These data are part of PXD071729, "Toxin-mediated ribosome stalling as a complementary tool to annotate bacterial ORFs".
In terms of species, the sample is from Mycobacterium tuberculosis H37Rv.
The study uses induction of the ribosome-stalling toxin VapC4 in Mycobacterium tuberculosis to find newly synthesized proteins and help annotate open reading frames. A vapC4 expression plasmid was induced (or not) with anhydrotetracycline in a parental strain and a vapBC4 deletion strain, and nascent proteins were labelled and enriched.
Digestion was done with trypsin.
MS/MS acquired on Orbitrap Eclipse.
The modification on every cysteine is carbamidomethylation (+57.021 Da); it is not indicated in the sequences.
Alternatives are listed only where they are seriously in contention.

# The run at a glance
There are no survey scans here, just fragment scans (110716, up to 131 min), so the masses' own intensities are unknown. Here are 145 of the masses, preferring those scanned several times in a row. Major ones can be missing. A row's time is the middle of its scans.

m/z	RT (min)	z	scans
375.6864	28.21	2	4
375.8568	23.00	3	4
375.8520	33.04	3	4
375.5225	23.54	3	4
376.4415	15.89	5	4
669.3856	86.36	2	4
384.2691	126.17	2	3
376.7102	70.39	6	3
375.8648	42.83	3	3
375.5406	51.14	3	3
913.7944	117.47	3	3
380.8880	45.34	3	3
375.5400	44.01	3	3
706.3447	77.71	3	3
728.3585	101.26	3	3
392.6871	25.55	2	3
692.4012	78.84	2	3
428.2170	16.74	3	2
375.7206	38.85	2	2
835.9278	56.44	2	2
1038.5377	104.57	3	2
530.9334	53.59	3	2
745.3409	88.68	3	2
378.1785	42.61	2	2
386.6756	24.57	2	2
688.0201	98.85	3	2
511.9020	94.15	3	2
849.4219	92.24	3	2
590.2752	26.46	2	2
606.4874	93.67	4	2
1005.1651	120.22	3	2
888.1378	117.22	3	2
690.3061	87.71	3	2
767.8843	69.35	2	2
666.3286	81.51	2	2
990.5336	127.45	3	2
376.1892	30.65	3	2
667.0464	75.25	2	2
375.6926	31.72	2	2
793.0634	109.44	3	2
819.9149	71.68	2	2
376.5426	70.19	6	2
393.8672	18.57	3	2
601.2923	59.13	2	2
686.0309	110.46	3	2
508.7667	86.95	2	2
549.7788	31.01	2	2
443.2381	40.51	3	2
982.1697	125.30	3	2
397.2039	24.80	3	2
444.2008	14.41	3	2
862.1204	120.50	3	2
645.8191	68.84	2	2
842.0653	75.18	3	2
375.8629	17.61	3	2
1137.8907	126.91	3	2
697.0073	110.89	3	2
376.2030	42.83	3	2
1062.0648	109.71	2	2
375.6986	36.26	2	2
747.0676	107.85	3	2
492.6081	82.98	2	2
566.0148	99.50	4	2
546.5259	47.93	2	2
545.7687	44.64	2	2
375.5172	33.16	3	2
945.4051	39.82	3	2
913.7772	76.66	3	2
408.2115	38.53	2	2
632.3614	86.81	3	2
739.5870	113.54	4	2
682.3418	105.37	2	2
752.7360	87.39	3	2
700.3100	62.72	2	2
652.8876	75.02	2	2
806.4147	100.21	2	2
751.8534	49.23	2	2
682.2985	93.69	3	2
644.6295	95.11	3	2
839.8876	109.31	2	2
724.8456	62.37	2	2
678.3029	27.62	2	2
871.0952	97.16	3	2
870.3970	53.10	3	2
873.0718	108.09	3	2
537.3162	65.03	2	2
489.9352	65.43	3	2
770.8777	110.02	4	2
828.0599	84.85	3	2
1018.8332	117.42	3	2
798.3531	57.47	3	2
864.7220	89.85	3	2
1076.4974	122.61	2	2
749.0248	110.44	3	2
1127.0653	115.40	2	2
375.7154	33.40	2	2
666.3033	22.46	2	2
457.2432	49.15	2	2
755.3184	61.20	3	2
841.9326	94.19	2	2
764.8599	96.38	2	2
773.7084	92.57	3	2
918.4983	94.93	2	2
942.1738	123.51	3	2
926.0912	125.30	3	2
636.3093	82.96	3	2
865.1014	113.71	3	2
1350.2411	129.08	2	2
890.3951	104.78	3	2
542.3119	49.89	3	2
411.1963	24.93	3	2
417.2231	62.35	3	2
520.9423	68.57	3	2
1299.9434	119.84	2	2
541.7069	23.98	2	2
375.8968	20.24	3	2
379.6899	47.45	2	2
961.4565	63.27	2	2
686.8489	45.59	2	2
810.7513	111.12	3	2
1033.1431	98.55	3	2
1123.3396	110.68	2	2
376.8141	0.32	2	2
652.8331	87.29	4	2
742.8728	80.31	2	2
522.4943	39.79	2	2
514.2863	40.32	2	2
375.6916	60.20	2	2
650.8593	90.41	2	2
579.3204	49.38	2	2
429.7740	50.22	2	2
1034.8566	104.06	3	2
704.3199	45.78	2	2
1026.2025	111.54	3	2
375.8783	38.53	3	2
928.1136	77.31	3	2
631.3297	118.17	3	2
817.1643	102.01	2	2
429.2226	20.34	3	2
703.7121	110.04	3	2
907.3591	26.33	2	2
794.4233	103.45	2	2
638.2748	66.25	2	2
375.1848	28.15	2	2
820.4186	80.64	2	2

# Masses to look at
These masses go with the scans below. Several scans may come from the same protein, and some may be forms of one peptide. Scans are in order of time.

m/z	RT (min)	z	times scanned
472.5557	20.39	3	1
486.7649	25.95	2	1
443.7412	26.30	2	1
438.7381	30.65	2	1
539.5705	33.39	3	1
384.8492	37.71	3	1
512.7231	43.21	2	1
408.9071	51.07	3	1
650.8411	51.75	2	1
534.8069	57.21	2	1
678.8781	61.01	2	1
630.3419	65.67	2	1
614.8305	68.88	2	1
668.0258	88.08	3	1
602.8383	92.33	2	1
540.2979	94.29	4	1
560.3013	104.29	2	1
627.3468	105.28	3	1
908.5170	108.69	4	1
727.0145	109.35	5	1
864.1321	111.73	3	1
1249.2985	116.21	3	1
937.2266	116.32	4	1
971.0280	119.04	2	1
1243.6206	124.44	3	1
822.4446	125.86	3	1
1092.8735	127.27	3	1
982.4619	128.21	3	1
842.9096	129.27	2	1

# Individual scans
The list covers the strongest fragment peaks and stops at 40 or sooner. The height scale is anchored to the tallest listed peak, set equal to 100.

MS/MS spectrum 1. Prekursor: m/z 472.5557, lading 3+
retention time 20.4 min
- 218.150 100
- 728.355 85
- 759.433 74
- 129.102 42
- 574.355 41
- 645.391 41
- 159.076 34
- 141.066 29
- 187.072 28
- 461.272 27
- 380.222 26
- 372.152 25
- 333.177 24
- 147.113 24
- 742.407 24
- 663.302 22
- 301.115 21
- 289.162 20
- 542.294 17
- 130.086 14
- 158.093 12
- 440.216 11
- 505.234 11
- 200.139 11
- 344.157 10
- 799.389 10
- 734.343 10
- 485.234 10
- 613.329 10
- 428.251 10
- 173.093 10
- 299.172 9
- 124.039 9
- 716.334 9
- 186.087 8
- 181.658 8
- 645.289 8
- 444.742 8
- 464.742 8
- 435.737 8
Peaks accounted for: [(289.162, "y2+ +NR"), (505.234, "y4+ +TD"), (663.302, "y6+ +GT"), (734.343, "y7+ +A"), (158.093, "y1-NH3+"), (645.289, "y6-H2O+"), (716.334, "y7-H2O+"), (173.093, "a2+")]
Shortlist:
1. AEQPAGQAGTTDNR, very likely, 90%
Protein: Small ribosomal subunit protein uS5 (rpsE, P9WH33)
Looks chimeric with: GENALKDAK, 2+, precursor 473.25. Ions: y1+ 147.113, b2+ 187.072, y2+ 218.150, b3+ 301.115, y3+ 333.177, b4+ 372.152, y4+ 461.272, b5+ 485.234, y5+ 574.355, b6+ 613.329, y6+ 645.391, b7+ 728.355, y7+ 759.433, b8+ 799.389

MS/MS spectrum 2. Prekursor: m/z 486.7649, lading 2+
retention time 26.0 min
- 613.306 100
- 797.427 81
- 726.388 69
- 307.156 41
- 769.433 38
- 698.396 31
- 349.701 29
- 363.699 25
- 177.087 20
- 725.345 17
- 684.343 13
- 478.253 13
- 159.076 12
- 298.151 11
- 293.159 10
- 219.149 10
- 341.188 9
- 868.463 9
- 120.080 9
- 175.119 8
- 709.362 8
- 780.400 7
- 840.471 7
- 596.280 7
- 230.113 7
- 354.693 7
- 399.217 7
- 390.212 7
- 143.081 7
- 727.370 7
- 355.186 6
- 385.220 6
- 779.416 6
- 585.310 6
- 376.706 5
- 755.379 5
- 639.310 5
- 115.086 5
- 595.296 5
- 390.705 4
Peaks accounted for: [(175.119, "y1+ +R"), (585.310, "b5+"), (727.370, "b7+ +AA"), (639.310, "b6-NH3+"), (709.362, "b7-H2O+"), (355.186, "b7-H2O++"), (780.400, "b8-H2O+"), (390.705, "b8-H2O++"), (478.253, "precursor-NH3++")]
Shortlist:
1. RADELAAAR, very likely, 90%
Protein: UPF0603 protein Rv2345 (Rv2345, P9WFJ5)
Looks chimeric with: QRAEQLAAS, 2+, precursor 487.26. Ions: y2+ 177.087, b5+ 613.306, b6+ 726.388, b7+ 797.427, b8+ 868.463

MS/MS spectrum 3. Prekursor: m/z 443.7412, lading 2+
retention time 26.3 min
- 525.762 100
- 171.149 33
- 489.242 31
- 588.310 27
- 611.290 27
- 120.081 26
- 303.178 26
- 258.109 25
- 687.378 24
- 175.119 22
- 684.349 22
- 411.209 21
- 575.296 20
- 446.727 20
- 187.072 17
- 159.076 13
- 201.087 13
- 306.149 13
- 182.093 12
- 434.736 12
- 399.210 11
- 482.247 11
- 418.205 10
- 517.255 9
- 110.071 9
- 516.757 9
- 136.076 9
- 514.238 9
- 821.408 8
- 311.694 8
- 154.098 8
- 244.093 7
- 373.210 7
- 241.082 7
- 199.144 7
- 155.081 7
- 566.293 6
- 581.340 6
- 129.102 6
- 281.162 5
Peaks accounted for: [(175.119, "y1+ +R"), (303.178, "y3+ +AG"), (418.205, "y4+ +D"), (489.242, "y5+ +A"), (588.310, "y6+ +V"), (687.378, "y7+ +V"), (182.093, "b2-H2O+"), (281.162, "b3-H2O+"), (566.293, "b6-H2O+"), (434.736, "precursor-H2O++"), (244.093, "DAG internal"), (258.109, "ADA internal")]
Shortlist:
1. QAVVADAGR, near certain, 99%
Protein: Possible integral membrane protein (Rv1779c, O53930)

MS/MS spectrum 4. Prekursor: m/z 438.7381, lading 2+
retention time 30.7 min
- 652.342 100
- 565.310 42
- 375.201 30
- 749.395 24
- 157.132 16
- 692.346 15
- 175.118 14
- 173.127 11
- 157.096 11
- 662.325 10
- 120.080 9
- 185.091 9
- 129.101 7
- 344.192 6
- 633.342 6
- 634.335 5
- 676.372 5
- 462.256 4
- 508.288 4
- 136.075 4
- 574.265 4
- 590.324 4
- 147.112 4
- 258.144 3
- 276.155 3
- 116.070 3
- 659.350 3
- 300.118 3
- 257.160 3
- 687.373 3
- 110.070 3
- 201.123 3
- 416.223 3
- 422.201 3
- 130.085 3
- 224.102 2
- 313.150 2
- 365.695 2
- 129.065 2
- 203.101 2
Peaks accounted for: [(147.112, "y1+ +K"), (276.155, "y2+ +E"), (462.256, "y4+ +SV"), (692.346, "y6+ +TE"), (129.101, "y1-H2O+"), (130.085, "y1-NH3+"), (258.144, "y2-H2O+"), (574.265, "y5-NH3+"), (157.132, "a2+")]
Shortlist:
1. AITESVEK, very likely, 90%
Protein: Possible conserved membrane protein (Rv1024, P96376)
Looks chimeric with: GAPSGAYVR, 2+, precursor 439.23. Ions: b2+ 129.065, y1+ 175.118, b4+ 313.150, y4+ 508.288, y5+ 565.310, y6+ 652.342, y7+ 749.395

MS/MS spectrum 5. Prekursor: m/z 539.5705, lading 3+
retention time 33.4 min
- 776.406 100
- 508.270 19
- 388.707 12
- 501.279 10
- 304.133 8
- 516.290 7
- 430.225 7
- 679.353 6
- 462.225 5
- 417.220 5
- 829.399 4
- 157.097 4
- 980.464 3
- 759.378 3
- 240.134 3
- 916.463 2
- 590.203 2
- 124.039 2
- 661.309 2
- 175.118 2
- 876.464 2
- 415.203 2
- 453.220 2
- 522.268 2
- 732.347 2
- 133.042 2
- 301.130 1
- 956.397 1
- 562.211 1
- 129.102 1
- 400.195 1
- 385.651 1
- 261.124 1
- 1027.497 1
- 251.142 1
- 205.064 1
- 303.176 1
Peaks accounted for: [(175.118, "y1+ +R"), (501.279, "y4+ +PQT"), (251.142, "y4++"), (661.309, "y5+ +C"), (732.347, "y6+ +A"), (829.399, "y7+ +P"), (415.203, "y7++"), (1027.497, "y9+ +PT"), (590.203, "b4+"), (956.397, "b8+"), (385.651, "b6-H2O++"), (133.042, "a1+"), (562.211, "a4+")]
Shortlist:
1. CEYHPTPACPQTR, very likely, 90%
Protein: Possible integral membrane protein (Rv1779c, O53930)
Looks chimeric with: VGM[+15.9949]PYVNQR, 2+, precursor 540.27. Ions: b2+ 157.097, y2+ 303.176, b3+ 304.133, y3+ 417.220, y4+ 516.290, y5+ 679.353, y6+ 776.406, y8+ 980.464

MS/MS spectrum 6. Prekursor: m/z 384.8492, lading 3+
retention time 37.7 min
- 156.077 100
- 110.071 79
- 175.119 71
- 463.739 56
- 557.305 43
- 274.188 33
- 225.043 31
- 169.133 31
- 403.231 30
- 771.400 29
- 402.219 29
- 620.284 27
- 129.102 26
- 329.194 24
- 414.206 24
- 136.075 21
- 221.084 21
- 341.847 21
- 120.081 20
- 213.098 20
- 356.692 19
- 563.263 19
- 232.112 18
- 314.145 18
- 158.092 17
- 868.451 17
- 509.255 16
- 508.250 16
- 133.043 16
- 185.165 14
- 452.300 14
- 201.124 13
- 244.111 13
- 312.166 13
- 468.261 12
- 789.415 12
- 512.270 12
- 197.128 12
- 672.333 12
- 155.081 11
Peaks accounted for: [(175.119, "y1+ +R"), (274.188, "y2+ +V"), (403.231, "y3+ +E"), (563.263, "y4+ +C"), (620.284, "y5+ +G"), (402.219, "b3+ +KIC"), (158.092, "y1-NH3+"), (133.043, "Imm-C(cam)")]
Shortlist:
1. KICMGCEVR, near certain, 99%
Protein: Transcriptional regulator WhiB2 (whiB2, O53353)

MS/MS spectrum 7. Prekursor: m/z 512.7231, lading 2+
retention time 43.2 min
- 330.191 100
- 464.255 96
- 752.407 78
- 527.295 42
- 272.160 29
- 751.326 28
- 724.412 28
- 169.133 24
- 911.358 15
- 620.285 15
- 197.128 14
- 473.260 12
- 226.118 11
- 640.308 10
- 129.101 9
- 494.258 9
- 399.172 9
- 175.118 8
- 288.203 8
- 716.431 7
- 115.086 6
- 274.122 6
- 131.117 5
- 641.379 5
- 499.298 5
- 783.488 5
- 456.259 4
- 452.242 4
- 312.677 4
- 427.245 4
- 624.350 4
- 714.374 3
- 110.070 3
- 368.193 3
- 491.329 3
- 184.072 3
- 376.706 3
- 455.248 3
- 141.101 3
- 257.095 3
Against scan 6, this peptide measures about 128.09 Da lighter. Recurring here: scan 6's y1+ and y5+. Moved by the same mass: that scan's b3+ to 274.122 (b2+ here).
Peaks accounted for: [(175.118, "y1+ +R"), (620.285, "y5+"), (751.326, "y6+ +M"), (911.358, "y7+ +C"), (274.122, "b2+ +IC")]
Shortlist:
1. ICMGCEVR, very likely, 90%
Protein: Transcriptional regulator WhiB2 (whiB2, O53353)

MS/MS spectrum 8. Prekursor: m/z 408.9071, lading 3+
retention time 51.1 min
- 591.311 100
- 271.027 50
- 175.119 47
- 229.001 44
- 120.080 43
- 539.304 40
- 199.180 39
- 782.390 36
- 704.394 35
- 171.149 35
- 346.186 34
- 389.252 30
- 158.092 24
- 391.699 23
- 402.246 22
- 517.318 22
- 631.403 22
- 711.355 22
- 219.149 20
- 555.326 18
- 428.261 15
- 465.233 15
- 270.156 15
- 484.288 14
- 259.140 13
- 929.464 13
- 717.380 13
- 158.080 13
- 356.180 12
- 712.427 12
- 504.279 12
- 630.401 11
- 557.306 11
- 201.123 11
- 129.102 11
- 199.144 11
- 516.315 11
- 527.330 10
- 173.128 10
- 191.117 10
Peaks accounted for: [(175.119, "y1+ +R"), (428.261, "y4+ +GPV"), (557.306, "y5+ +E"), (484.288, "b4+"), (555.326, "b5+ +A"), (158.092, "y1-NH3+"), (120.080, "b2-NH3++"), (527.330, "a5+")]
Shortlist:
1. RVVEALEGPVR, near certain, 99%
Protein: Possible integral membrane protein (Rv1779c, O53930)
Looks chimeric with: LLSDITR, 2+, precursor 409.24. Ions: y3+ 389.252, y4+ 504.279, y5+ 591.311, y6+ 704.394

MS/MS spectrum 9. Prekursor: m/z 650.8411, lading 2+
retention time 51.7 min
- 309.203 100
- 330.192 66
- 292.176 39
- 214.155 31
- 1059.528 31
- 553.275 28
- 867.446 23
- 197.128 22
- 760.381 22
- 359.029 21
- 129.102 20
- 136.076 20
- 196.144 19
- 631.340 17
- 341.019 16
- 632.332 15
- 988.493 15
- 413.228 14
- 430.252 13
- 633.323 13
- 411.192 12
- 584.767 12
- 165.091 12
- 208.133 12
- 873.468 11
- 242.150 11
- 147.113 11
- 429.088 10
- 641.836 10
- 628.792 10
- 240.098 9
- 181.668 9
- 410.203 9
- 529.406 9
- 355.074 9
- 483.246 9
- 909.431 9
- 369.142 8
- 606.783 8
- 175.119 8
Peaks accounted for: [(147.113, "y1+ +K"), (631.340, "y5+"), (760.381, "y6+ +E"), (873.468, "y7+ +L"), (988.493, "y8+ +D"), (1059.528, "y9+ +A"), (242.150, "b2+ +QI"), (129.102, "y1-H2O+"), (410.203, "b4-H2O+"), (909.431, "b8-H2O+"), (214.155, "a2+"), (641.836, "precursor-H2O++")]
Shortlist:
1. QIADLEEQQVK, near certain, 99%
Protein: Possible conserved membrane protein (Rv1024, P96376)

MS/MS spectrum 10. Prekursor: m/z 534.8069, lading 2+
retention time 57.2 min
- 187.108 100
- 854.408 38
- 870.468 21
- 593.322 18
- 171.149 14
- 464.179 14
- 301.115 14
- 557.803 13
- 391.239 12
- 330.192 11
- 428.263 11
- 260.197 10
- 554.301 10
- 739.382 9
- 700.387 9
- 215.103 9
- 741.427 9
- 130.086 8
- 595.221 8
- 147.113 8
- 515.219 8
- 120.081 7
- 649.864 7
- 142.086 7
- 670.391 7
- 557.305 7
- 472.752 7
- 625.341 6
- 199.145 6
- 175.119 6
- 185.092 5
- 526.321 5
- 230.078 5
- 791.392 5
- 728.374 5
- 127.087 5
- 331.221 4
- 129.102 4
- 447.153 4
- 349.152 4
Relative to scan 8, this peptide measures about 156.10 Da lighter. Recurring here: that scan's y1+, y4+ and y5+.
Peaks accounted for: [(175.119, "y1+ +R"), (428.263, "y4+ +GPV"), (557.305, "y5+ +E"), (670.391, "y6+ +L"), (741.427, "y7+ +A"), (870.468, "y8+ +E"), (199.145, "b2+ +VV"), (171.149, "a2+")]
Shortlist:
1. VVEALEGPVR, near certain, 99%
Protein: Possible integral membrane protein (Rv1779c, O53930)
Looks chimeric with: DVDNAYMIK, 2+, precursor 534.76. Ions: y1+ 147.113, b2+ 215.103, y2+ 260.197, y3+ 391.239, y4+ 554.301, y5+ 625.341, y6+ 739.382, y7+ 854.408

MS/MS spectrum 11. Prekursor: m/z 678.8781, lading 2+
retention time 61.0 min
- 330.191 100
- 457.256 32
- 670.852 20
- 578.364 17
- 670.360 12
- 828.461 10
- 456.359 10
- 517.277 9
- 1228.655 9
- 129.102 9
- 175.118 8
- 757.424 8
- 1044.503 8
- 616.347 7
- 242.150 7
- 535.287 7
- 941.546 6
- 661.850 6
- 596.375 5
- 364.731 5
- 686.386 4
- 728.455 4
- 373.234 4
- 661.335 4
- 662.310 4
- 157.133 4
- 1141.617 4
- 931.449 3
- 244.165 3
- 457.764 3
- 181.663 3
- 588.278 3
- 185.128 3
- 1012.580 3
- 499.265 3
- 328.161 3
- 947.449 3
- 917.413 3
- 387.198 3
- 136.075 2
Peaks accounted for: [(175.118, "y1+ +R"), (387.198, "y3+ +PD"), (686.386, "y6+ +SVL"), (757.424, "y7+ +A"), (828.461, "y8+ +A"), (941.546, "y9+ +L"), (1012.580, "y10+ +A"), (1141.617, "y11+ +E"), (1228.655, "y12+ +S"), (670.360, "precursor-NH3++")]
Shortlist:
1. KSEALAASVLPDR, near certain, 99%
Protein: Small ribosomal subunit protein uS5 (rpsE, P9WH33)

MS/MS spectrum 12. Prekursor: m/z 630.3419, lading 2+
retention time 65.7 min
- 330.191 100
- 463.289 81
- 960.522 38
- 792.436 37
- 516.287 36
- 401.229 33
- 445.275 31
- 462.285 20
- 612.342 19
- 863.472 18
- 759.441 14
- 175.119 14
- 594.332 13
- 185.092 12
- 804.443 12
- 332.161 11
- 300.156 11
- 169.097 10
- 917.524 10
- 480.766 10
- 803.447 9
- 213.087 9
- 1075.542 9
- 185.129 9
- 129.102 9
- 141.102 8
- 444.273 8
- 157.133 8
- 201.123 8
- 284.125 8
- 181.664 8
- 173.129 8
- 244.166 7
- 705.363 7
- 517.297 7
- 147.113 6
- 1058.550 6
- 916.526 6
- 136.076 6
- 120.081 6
Peaks accounted for: [(175.119, "y1+ +R"), (516.287, "y5+"), (792.436, "y7+ +YI"), (863.472, "y8+ +A"), (960.522, "y9+ +P"), (480.766, "y9++"), (1075.542, "y10+ +D"), (185.129, "b2+ +LA"), (300.156, "b3+ +D"), (612.342, "y6-NH3+"), (157.133, "a2+"), (284.125, "ADP internal"), (332.161, "PAY internal"), (136.076, "Imm-Y")]
Shortlist:
1. LADPAYIAAQAR, near certain, 99%
Protein: Possible conserved membrane protein (Rv1024, P96376)

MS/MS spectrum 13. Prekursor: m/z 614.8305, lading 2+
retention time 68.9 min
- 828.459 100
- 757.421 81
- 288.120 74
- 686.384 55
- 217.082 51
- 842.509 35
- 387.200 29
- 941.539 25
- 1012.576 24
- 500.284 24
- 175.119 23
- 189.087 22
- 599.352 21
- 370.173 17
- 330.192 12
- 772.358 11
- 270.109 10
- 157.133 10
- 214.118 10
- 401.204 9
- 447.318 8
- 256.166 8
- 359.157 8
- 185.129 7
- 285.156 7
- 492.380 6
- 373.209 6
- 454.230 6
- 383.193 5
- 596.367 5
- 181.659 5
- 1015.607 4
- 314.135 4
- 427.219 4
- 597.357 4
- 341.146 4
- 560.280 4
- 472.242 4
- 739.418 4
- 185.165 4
Compared with scan 11, the neutral mass is about 128.10 Da lighter. Recurring here: that scan's y1+, y3+, y6+, y7+, y8+, y9+ and y10+.
Peaks accounted for: [(175.119, "y1+ +R"), (387.200, "y3+ +PD"), (500.284, "y4+ +L"), (599.352, "y5+ +V"), (686.384, "y6+ +S"), (757.421, "y7+ +A"), (828.459, "y8+ +A"), (941.539, "y9+ +L"), (1012.576, "y10+ +A"), (217.082, "b2+ +SE"), (288.120, "b3+ +A"), (401.204, "b4+ +L"), (472.242, "b5+ +A"), (370.173, "y3-NH3+"), (739.418, "y7-H2O+"), (270.109, "b3-H2O+"), (383.193, "b4-H2O+"), (454.230, "b5-H2O+"), (189.087, "a2+"), (373.209, "a4+"), (157.133, "AL-CO internal"), (185.129, "AL internal"), (256.166, "ALA internal")]
Shortlist:
1. SEALAASVLPDR, near certain, 99%
Protein: Small ribosomal subunit protein uS5 (rpsE, P9WH33)

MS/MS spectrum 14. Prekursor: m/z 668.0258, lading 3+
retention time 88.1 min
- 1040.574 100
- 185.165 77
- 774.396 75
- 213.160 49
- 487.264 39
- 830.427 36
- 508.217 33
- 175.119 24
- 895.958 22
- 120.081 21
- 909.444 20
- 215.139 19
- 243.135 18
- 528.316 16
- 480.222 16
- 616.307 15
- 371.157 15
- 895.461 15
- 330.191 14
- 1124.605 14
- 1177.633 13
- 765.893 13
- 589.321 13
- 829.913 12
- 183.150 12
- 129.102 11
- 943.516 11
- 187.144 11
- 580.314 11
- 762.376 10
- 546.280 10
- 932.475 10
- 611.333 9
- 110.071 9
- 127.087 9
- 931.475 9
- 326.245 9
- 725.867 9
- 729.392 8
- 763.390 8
Peaks accounted for: [(175.119, "y1+ +R"), (487.264, "y4+ +PTN"), (616.307, "y5+ +E"), (729.392, "y6+ +I"), (943.516, "y8+ +IT"), (1040.574, "y9+ +P"), (1177.633, "y10+ +H"), (589.321, "y10++"), (725.867, "y13++ +SAD"), (774.396, "y14++ +P"), (895.461, "y16++ +LE"), (213.160, "b2+ +IV"), (326.245, "b3+ +L"), (580.314, "y10-H2O++"), (829.913, "y15-H2O++"), (185.165, "a2+"), (187.144, "IT-CO internal"), (215.139, "IT internal"), (243.135, "LE internal"), (371.157, "PSAD internal"), (508.217, "PSADH internal"), (110.071, "Imm-H"), (895.958, "y16++ M+1")]
Shortlist:
1. IVLEPSADHPITIEPTNR, near certain, 99%
Protein: Conserved protein (Rv0140, P96817)

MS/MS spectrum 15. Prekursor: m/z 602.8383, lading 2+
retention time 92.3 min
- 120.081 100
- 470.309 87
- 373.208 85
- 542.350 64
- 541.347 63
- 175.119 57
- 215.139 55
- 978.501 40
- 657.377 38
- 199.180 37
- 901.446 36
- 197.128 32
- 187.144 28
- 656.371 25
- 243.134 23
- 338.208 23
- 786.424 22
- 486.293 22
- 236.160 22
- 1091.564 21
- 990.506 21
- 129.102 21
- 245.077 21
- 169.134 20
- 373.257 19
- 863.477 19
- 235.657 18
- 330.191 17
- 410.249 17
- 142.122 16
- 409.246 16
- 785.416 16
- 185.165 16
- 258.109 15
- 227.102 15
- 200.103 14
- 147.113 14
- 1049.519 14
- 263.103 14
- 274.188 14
Peaks accounted for: [(175.119, "y1+ +R"), (274.188, "y2+ +V"), (863.477, "y8+"), (978.501, "y9+ +D"), (199.180, "a2+"), (120.081, "Imm-F")]
Shortlist:
1. ILDGGFLQSVR, very likely, 85%
Protein: Conserved protein (Rv1059, O53407)
Looks chimeric with: ELLAAQEFDEDAPVVR, 3+, precursor 601.30. Ions: b2+ 243.134, y3+ 373.257, y4+ 470.309, y5+ 541.347, y6+ 656.371, y7+ 785.416

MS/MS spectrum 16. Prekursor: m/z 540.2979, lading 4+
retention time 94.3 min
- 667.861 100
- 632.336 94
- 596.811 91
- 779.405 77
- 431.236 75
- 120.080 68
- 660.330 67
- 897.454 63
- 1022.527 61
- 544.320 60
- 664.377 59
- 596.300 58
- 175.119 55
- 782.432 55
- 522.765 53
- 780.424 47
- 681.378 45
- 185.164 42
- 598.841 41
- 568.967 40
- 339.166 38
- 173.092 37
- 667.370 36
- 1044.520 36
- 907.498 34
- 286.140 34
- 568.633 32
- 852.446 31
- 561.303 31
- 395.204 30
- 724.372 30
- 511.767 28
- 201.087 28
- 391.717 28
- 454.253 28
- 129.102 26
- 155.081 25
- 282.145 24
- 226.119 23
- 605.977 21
Against scan 14, this peptide measures about 156.11 Da heavier. Shared peaks include that scan's y1+. Shifted by that mass, divided by the ion's charge: that scan's y10++ to 667.370 (y11++ here), y14++ to 852.446 (y15++ here).
Peaks accounted for: [(175.119, "y1+ +R"), (598.841, "y10++"), (667.370, "y11++ +H"), (852.446, "y15++"), (568.633, "y15+++"), (185.164, "a2+"), (568.967, "y15+++ M+1")]
Shortlist:
1. IVLEPSADHPITIEPTNRR, toss-up, 60%
Protein: Conserved protein (Rv0140, P96817), if the peptide is right
Looks chimeric with: EAVGAFFDTHIAANR, 3+, precursor 540.27. Ions: b2+ 201.087, y4+ 431.236, y5+ 544.320, y6+ 681.378, y7+ 782.432, y8+ 897.454, y9+ 1044.520

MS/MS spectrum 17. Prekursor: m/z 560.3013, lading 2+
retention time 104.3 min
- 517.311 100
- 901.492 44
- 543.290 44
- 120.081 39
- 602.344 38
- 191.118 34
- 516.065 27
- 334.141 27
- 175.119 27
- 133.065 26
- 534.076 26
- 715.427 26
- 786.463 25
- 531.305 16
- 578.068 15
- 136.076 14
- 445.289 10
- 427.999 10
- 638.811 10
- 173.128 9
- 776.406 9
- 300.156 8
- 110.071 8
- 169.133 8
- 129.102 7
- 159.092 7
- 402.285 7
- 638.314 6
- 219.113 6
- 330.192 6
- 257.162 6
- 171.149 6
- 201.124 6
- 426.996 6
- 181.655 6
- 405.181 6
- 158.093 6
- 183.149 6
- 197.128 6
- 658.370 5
Peaks accounted for: [(175.119, "y1+ +R"), (531.305, "y4+ +AWV"), (602.344, "y5+ +A"), (715.427, "y6+ +L"), (786.463, "y7+ +A"), (901.492, "y8+ +D"), (219.113, "b2+ +AF"), (334.141, "b3+ +D"), (405.181, "b4+ +A"), (158.093, "y1-NH3+"), (257.162, "y2-NH3+"), (191.118, "a2+"), (300.156, "DAL internal"), (120.081, "Imm-F"), (159.092, "Imm-W")]
Shortlist:
1. AFDALAAWVR, near certain, 99%
Protein: Carboxylesterase/phospholipase LipF (lipF, O06350)

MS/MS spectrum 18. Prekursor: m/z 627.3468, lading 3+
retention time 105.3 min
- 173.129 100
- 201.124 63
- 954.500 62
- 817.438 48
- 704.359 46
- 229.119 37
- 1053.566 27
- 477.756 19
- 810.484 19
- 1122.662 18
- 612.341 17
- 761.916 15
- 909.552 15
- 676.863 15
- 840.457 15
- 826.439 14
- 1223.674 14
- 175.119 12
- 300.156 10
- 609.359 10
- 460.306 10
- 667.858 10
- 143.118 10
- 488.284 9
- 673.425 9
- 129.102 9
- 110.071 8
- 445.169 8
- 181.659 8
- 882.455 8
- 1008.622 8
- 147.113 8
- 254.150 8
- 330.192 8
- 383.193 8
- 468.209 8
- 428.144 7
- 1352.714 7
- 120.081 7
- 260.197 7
Peaks accounted for: [(147.113, "y1+ +K"), (260.197, "y2+ +L"), (673.425, "y7+"), (810.484, "y8+ +H"), (909.552, "y9+ +V"), (1008.622, "y10+ +V"), (1122.662, "y11+ +N"), (840.457, "y17++"), (201.124, "b2+ +SL"), (129.102, "y1-H2O+"), (173.129, "a2+"), (110.071, "Imm-H")]
Shortlist:
1. SLGSDNAINVVHATVAALK, very likely, 90%
Protein: Small ribosomal subunit protein uS5 (rpsE, P9WH33)
Looks chimeric with: VEEGIEGLVHISELAER, 3+, precursor 627.33. Ions: y1+ 175.119, b2+ 229.119, y4+ 488.284, y6+ 704.359, y7+ 817.438, y8+ 954.500, y9+ 1053.566, y11+ 1223.674, y12+ 1352.714

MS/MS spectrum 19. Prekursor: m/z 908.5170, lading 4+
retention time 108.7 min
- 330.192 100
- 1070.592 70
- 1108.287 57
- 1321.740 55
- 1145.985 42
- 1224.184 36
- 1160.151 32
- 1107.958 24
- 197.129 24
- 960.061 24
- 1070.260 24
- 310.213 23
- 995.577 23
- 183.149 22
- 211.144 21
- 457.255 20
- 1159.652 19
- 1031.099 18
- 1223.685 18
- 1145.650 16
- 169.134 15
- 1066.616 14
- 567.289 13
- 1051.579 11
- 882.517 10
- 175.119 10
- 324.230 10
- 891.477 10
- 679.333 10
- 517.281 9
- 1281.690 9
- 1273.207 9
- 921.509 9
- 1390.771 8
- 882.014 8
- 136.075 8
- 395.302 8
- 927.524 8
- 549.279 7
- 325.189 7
Peaks accounted for: [(175.119, "y1+ +R"), (1281.690, "y15+"), (882.014, "y19++"), (960.061, "y21++ +GV"), (995.577, "y22++ +A"), (1031.099, "y23++ +A"), (1066.616, "y24++ +A"), (1159.652, "y26++ +GE"), (1223.685, "y27++ +Q"), (1273.207, "y28++ +V"), (1321.740, "y29++ +P"), (1070.260, "y35+++"), (1107.958, "y36+++ +I"), (1145.650, "y37+++ +L"), (197.129, "b2+ +VP"), (310.213, "b3+ +L"), (169.134, "a2+"), (324.230, "PLI internal"), (325.189, "PVQ internal"), (882.517, "y19++ M+1"), (1070.592, "y35+++ M+1"), (1108.287, "y36+++ M+1"), (1145.985, "y37+++ M+1"), (1160.151, "y26++ M+1"), (1224.184, "y27++ M+1")]
Shortlist:
1. VPLIGGTITHPVQGEAAAGVVLLRPASPGTGVIAGGAAR, very likely, 90%
Protein: Small ribosomal subunit protein uS5 (rpsE, P9WH33)

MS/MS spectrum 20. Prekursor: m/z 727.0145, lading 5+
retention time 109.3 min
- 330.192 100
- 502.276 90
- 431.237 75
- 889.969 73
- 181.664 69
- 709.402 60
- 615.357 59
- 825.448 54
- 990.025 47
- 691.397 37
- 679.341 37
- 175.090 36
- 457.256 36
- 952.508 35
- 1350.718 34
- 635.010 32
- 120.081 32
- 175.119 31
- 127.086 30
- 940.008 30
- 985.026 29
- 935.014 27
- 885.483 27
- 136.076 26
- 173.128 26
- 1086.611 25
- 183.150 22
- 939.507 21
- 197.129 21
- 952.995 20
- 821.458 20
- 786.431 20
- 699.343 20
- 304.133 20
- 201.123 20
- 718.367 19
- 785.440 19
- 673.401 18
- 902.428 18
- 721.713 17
Peaks accounted for: [(175.119, "y1+ +R"), (431.237, "y5+"), (502.276, "y6+ +A"), (615.357, "y7+ +I"), (197.129, "b2+ +VP"), (821.458, "b17++"), (885.483, "b19++ +AG"), (935.014, "b20++ +V")]
Shortlist:
1. VPLIGGTITHPVQGEAAAGVVLLRPASPGTGVIAGGAAR, toss-up, 60%
Protein: Small ribosomal subunit protein uS5 (rpsE, P9WH33), if the peptide is right

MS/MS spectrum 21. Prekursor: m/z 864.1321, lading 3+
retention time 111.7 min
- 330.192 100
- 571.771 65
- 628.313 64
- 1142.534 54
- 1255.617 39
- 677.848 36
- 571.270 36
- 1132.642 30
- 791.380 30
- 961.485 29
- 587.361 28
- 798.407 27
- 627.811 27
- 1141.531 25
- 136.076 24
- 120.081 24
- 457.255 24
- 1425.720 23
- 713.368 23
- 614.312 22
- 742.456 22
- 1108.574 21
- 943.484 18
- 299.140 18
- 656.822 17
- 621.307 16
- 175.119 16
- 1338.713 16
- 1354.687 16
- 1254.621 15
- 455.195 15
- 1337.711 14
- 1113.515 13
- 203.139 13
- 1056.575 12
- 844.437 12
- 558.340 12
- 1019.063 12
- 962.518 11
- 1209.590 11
Peaks accounted for: [(175.119, "y1+ +R"), (558.340, "y5+"), (742.456, "y7+ +AL"), (1132.642, "y11+"), (844.437, "b7+"), (943.484, "b8+ +V"), (1056.575, "b9+ +L"), (1108.574, "b22++"), (136.076, "Imm-Y")]
Shortlist:
1. GYRPEQIVLAGDSAGGYLALALAQR at M+1, very likely, 90%
Protein: Carboxylesterase/phospholipase LipF (lipF, O06350)

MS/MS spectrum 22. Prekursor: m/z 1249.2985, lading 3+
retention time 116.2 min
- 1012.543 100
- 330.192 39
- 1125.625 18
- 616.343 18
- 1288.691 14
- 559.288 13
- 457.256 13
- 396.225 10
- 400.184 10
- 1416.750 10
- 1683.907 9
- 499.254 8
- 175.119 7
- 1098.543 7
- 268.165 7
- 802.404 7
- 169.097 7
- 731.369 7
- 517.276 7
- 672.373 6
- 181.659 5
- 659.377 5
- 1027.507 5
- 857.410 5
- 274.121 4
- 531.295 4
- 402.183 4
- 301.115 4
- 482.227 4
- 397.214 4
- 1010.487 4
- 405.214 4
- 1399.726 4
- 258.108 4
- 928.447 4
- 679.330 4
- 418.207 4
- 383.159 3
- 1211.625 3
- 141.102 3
Peaks accounted for: [(175.119, "y1+ +R"), (418.207, "y3+ +QD"), (517.276, "y4+ +V"), (616.343, "y5+ +V"), (731.369, "y6+ +D"), (802.404, "y7+ +A"), (1012.543, "y9+ +PL"), (1125.625, "y10+ +I"), (1288.691, "y11+ +Y"), (1416.750, "y12+ +Q"), (1683.907, "y15+ +PAV"), (400.184, "b4+"), (499.254, "b5+ +V"), (1027.507, "b11+"), (1098.543, "b12+ +A"), (1211.625, "b13+ +L"), (1399.726, "y12-NH3+"), (383.159, "b4-NH3+"), (482.227, "b5-NH3+"), (1010.487, "b11-NH3+"), (141.102, "PA-CO internal"), (169.097, "PA internal"), (258.108, "QE internal"), (268.165, "PAV internal"), (274.121, "LC internal"), (301.115, "NGE internal"), (396.225, "PAVQ internal"), (402.183, "CLQ internal"), (405.214, "QYI internal"), (559.288, "PAVQY internal"), (672.373, "PAVQYI internal")]
Shortlist:
1. VNGEVVADTAAALCLQEASYPAVQYIPLADVVQDR, very likely, 90%
Protein: Conserved protein (Rv0140, P96817)

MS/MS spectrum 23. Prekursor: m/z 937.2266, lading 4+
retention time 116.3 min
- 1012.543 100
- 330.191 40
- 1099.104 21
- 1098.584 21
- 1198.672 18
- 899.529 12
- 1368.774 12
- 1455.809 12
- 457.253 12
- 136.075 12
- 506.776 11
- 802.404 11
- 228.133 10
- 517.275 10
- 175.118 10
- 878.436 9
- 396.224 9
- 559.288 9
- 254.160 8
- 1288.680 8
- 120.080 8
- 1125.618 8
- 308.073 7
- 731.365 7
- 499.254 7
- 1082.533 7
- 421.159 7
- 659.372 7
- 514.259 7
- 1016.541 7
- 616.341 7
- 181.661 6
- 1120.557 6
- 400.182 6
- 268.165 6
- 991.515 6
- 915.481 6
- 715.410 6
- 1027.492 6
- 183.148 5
Same neutral mass as scan 22, in a different charge state and at about the same time. Shared peaks include that scan's y1+, y4+, y5+, y6+, y7+, y9+, y10+ and y11+.
Peaks accounted for: [(175.118, "y1+ +R"), (517.275, "y4+ +VQD"), (616.341, "y5+ +V"), (731.365, "y6+ +D"), (802.404, "y7+ +A"), (915.481, "y8+ +L"), (1012.543, "y9+ +P"), (506.776, "y9++"), (1125.618, "y10+ +I"), (1288.680, "y11+ +Y"), (400.182, "b4+"), (499.254, "b5+ +V"), (1027.492, "b11+"), (228.133, "VQ internal"), (268.165, "PAV internal"), (396.224, "PAVQ internal"), (559.288, "PAVQY internal"), (136.075, "Imm-Y")]
Shortlist:
1. VNGEVVADTAAALCLQEASYPAVQYIPLADVVQDR, very likely, 90%
Protein: Conserved protein (Rv0140, P96817)

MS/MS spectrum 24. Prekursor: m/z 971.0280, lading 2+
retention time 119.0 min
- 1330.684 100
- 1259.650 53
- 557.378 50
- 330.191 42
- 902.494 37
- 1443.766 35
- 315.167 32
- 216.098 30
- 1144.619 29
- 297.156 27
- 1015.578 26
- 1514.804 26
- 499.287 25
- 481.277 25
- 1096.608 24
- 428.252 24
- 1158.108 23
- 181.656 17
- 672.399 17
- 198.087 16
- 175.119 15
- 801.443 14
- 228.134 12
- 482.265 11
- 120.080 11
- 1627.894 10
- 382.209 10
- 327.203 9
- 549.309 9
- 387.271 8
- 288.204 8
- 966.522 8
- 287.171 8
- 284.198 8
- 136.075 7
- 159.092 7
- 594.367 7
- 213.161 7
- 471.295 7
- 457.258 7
Peaks accounted for: -
Shortlist: unassigned
Some peaks fit a peptide that may have been co-isolated: NTVLAIADELTEDGLVLR, 2+, precursor 971.53. Ions: y1+ 175.119, b2+ 216.098, y2+ 288.204, b3+ 315.167, y3+ 387.271, b4+ 428.252, b5+ 499.287, y5+ 557.378, y7+ 801.443, y8+ 902.494, y9+ 1015.578, y10+ 1144.619, y11+ 1259.650, y12+ 1330.684, y13+ 1443.766, y14+ 1514.804, y15+ 1627.894

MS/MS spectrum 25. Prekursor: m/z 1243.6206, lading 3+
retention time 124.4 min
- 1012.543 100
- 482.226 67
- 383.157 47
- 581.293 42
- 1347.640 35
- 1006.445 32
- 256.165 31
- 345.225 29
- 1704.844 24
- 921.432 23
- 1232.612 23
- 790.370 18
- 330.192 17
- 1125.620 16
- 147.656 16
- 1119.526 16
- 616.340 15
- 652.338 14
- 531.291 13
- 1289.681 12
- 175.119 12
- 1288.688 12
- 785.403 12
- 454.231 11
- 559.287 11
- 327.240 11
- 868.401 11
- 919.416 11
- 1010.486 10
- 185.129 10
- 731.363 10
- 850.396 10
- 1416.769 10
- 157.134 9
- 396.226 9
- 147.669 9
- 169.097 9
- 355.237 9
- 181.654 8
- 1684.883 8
Peaks accounted for: [(175.119, "y1+ +R"), (616.340, "y5+"), (731.363, "y6+ +D"), (1012.543, "y9+ +PLA"), (1125.620, "y10+ +I"), (1288.688, "y11+ +Y"), (1416.769, "y12+ +Q"), (383.157, "b4+"), (482.226, "b5+ +V"), (581.293, "b6+ +V"), (652.338, "b7+ +A"), (868.401, "b9+ +DT"), (1010.486, "b11+ +AA"), (785.403, "y14-NH3++"), (850.396, "b9-H2O+"), (921.432, "b10-H2O+"), (169.097, "a2+"), (454.231, "a5+"), (157.134, "AL-CO internal"), (185.129, "AL internal"), (256.165, "AAL internal"), (396.226, "PAVQ internal"), (559.287, "PAVQY internal"), (1289.681, "y11+ M+1")]
Shortlist:
1. VN[-17.0265]GEVVADTAAALCLQEASYPAVQYIPLADVVQDR, long shot, 35%
Protein: Conserved protein (Rv0140, P96817), if the peptide is right

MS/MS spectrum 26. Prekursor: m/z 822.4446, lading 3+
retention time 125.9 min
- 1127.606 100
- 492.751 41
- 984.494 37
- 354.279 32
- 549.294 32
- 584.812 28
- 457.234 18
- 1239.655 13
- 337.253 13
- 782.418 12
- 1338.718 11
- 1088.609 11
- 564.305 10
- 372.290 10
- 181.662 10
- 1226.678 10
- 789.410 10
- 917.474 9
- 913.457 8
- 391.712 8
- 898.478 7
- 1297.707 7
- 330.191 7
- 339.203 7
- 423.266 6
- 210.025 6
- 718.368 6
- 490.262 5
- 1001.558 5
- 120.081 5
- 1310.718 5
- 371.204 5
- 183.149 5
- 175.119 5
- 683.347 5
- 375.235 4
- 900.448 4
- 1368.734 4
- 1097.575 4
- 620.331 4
Peaks accounted for: [(175.119, "y1+ +R"), (375.235, "y3+ +LS"), (490.262, "y4+ +D"), (718.368, "y6+ +LD"), (789.410, "y7+ +A"), (917.474, "y8+ +Q"), (1127.606, "y10+ +PL"), (564.305, "y10++"), (1226.678, "y11+ +V"), (1297.707, "y12+ +A"), (1368.734, "y13+ +A"), (371.204, "b3+ +RVD"), (683.347, "b6+ +PTN"), (782.418, "b7+ +V"), (391.712, "b7++"), (913.457, "b8+ +M"), (457.234, "b8++"), (984.494, "b9+ +A"), (492.751, "b9++"), (1097.575, "b10+ +L"), (549.294, "b10++"), (584.812, "b11++ +A"), (1239.655, "b12+ +A"), (620.331, "b12++"), (1338.718, "b13+ +V"), (900.448, "y8-NH3+"), (120.081, "b2-NH3++"), (1310.718, "a13+"), (339.203, "PLQ internal")]
Shortlist:
1. RVDPTNVMALAAVPLQALDDLSR, near certain, 99%
Protein: UPF0603 protein Rv2345 (Rv2345, P9WFJ5)

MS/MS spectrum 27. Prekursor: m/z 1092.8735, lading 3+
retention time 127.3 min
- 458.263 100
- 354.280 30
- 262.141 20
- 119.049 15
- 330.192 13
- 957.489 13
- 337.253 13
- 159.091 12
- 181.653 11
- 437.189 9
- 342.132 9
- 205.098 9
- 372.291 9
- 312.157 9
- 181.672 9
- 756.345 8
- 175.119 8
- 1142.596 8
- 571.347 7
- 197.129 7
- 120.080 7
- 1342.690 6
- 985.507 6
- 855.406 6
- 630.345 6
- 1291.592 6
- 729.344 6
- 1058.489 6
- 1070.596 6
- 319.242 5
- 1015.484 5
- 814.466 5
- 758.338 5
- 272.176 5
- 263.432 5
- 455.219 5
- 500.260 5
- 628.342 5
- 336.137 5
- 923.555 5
Peaks accounted for: [(262.141, "y2+ +DK"), (458.263, "y4+ +PV"), (571.347, "y5+ +I"), (957.489, "y9+"), (1070.596, "y10+ +L"), (1342.690, "y14+"), (205.098, "b2+ +GF"), (336.137, "b3+ +M"), (437.189, "b4+ +T"), (1291.592, "b12+"), (197.129, "PV internal"), (312.157, "PVD internal"), (342.132, "PDE internal"), (120.080, "Imm-F"), (159.091, "Imm-W")]
Shortlist:
1. GFMTPDEISDVVVWLAGDGSGALSGNQIPVDK at M+2, very likely, 90%
Protein: Uncharacterized NAD-dependent oxidoreductase Rv0687 (Rv0687, P9WGS7)

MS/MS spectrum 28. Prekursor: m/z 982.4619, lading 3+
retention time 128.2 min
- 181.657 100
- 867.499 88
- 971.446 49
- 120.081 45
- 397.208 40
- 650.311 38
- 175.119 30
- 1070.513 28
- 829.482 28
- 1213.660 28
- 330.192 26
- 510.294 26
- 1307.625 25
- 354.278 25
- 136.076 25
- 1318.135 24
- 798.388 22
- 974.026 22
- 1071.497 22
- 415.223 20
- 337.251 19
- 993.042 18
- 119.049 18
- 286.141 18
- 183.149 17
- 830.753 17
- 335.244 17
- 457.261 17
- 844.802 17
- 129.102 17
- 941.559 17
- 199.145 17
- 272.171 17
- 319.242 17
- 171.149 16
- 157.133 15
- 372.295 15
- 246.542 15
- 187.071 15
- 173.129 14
Peaks accounted for: -
Shortlist: not identified

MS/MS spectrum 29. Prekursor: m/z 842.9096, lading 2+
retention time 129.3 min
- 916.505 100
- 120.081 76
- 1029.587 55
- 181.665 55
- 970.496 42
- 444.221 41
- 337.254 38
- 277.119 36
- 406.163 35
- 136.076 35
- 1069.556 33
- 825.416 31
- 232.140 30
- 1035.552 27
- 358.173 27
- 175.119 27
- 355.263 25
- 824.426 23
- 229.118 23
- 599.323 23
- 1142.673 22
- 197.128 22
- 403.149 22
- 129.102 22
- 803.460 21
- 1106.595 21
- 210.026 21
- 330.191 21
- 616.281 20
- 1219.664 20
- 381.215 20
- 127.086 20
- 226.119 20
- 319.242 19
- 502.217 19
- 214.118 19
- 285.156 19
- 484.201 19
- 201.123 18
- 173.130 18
Peaks accounted for: [(381.215, "y3+ +SFK"), (599.323, "y5+ +AF"), (970.496, "y8+ +EEI"), (1069.556, "y9+ +V"), (358.173, "b3+ +[-17.0265]-QVF"), (129.102, "y1-H2O+"), (824.426, "y7-NH3+"), (406.163, "FEE internal"), (120.081, "Imm-F")]
Shortlist:
1. [-17.0265]-QVFEEVEEIAFSFK, very likely, 90%
Protein: Possible integral membrane protein (Rv1779c, O53930)
Looks chimeric with: AAAAAFGDDPATVEVLIGQMVNLVR, 3+, precursor 843.45. Ions: y1+ 175.119, b3+ 214.118, b4+ 285.156, y8+ 916.505, y9+ 1029.587, y10+ 1142.673

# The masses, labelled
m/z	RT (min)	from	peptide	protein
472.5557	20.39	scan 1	AEQPAGQAGTTDNR	rpsE
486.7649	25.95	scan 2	RADELAAAR	Rv2345
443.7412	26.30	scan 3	QAVVADAGR	Possible integral membrane protein (O53930)
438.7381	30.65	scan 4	AITESVEK	Possible conserved membrane protein (P96376)
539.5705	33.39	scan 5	CEYHPTPACPQTR	Possible integral membrane protein (O53930)
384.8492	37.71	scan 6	KICMGCEVR	whiB2
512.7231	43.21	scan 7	ICMGCEVR	whiB2
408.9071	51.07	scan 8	RVVEALEGPVR	Possible integral membrane protein (O53930)
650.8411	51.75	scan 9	QIADLEEQQVK	Possible conserved membrane protein (P96376)
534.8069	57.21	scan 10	VVEALEGPVR	Possible integral membrane protein (O53930)
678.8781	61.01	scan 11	KSEALAASVLPDR	rpsE
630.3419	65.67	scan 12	LADPAYIAAQAR	Possible conserved membrane protein (P96376)
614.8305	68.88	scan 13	SEALAASVLPDR	rpsE
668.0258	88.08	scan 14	IVLEPSADHPITIEPTNR	Conserved protein (P96817)
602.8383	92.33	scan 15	ILDGGFLQSVR	Conserved protein (O53407)
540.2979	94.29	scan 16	IVLEPSADHPITIEPTNRR (uncertain)	Conserved protein (P96817), if the peptide is right
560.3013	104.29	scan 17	AFDALAAWVR	lipF
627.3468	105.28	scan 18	SLGSDNAINVVHATVAALK	rpsE
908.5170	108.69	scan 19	VPLIGGTITHPVQGEAAAGVVLLRPASPGTGVIAGGAAR	rpsE
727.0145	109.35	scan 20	VPLIGGTITHPVQGEAAAGVVLLRPASPGTGVIAGGAAR (uncertain)	rpsE, if the peptide is right
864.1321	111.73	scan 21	GYRPEQIVLAGDSAGGYLALALAQR at M+1	lipF
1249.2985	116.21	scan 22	VNGEVVADTAAALCLQEASYPAVQYIPLADVVQDR	Conserved protein (P96817)
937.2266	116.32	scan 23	VNGEVVADTAAALCLQEASYPAVQYIPLADVVQDR	Conserved protein (P96817)
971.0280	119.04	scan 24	not assigned	-
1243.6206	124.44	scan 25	VN[-17.0265]GEVVADTAAALCLQEASYPAVQYIPLADVVQDR (only a guess)	Conserved protein (P96817), if the peptide is right
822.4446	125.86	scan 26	RVDPTNVMALAAVPLQALDDLSR	Rv2345
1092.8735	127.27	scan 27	GFMTPDEISDVVVWLAGDGSGALSGNQIPVDK at M+2	Rv0687
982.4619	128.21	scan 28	not assigned	-
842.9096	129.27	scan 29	[-17.0265]-QVFEEVEEIAFSFK	Possible integral membrane protein (O53930)

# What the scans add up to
- Scans 1, 11, 13, 18 and 19: 5 peptides of Small ribosomal subunit protein uS5 (rpsE, P9WH33). These scans cover residues 2-15, 105-143, 158-176 and 206-218 of its 220 residues. Scan 20 may belong here too.
- Scans 2 and 26: 2 peptides of UPF0603 protein Rv2345 (Rv2345, P9WFJ5). These scans cover residues 190-221 of its 660 residues.
- Scans 3, 5, 8, 10 and 29: 5 peptides of Possible integral membrane protein (Rv1779c, O53930). These scans cover residues 187-199, 254-262, 373-383 and 489-502 of its 597 residues.
- Scans 4, 9 and 12: 3 peptides of Possible conserved membrane protein (Rv1024, P96376). These scans cover residues 63-70 and 124-146 of its 228 residues.
- Scans 6 and 7: 2 peptides of Transcriptional regulator WhiB2 (whiB2, O53353). These scans cover residues 48-56 of its 89 residues.
- Scans 14, 22 and 23: 2 peptides of Conserved protein (Rv0140, P96817). These scans cover residues 5-22 and 28-62 of its 126 residues. Scans 16 and 25 may belong here too.
- Scans 17 and 21: 2 peptides of Carboxylesterase/phospholipase LipF (lipF, O06350). These scans cover residues 174-198 and 239-248 of its 373 residues.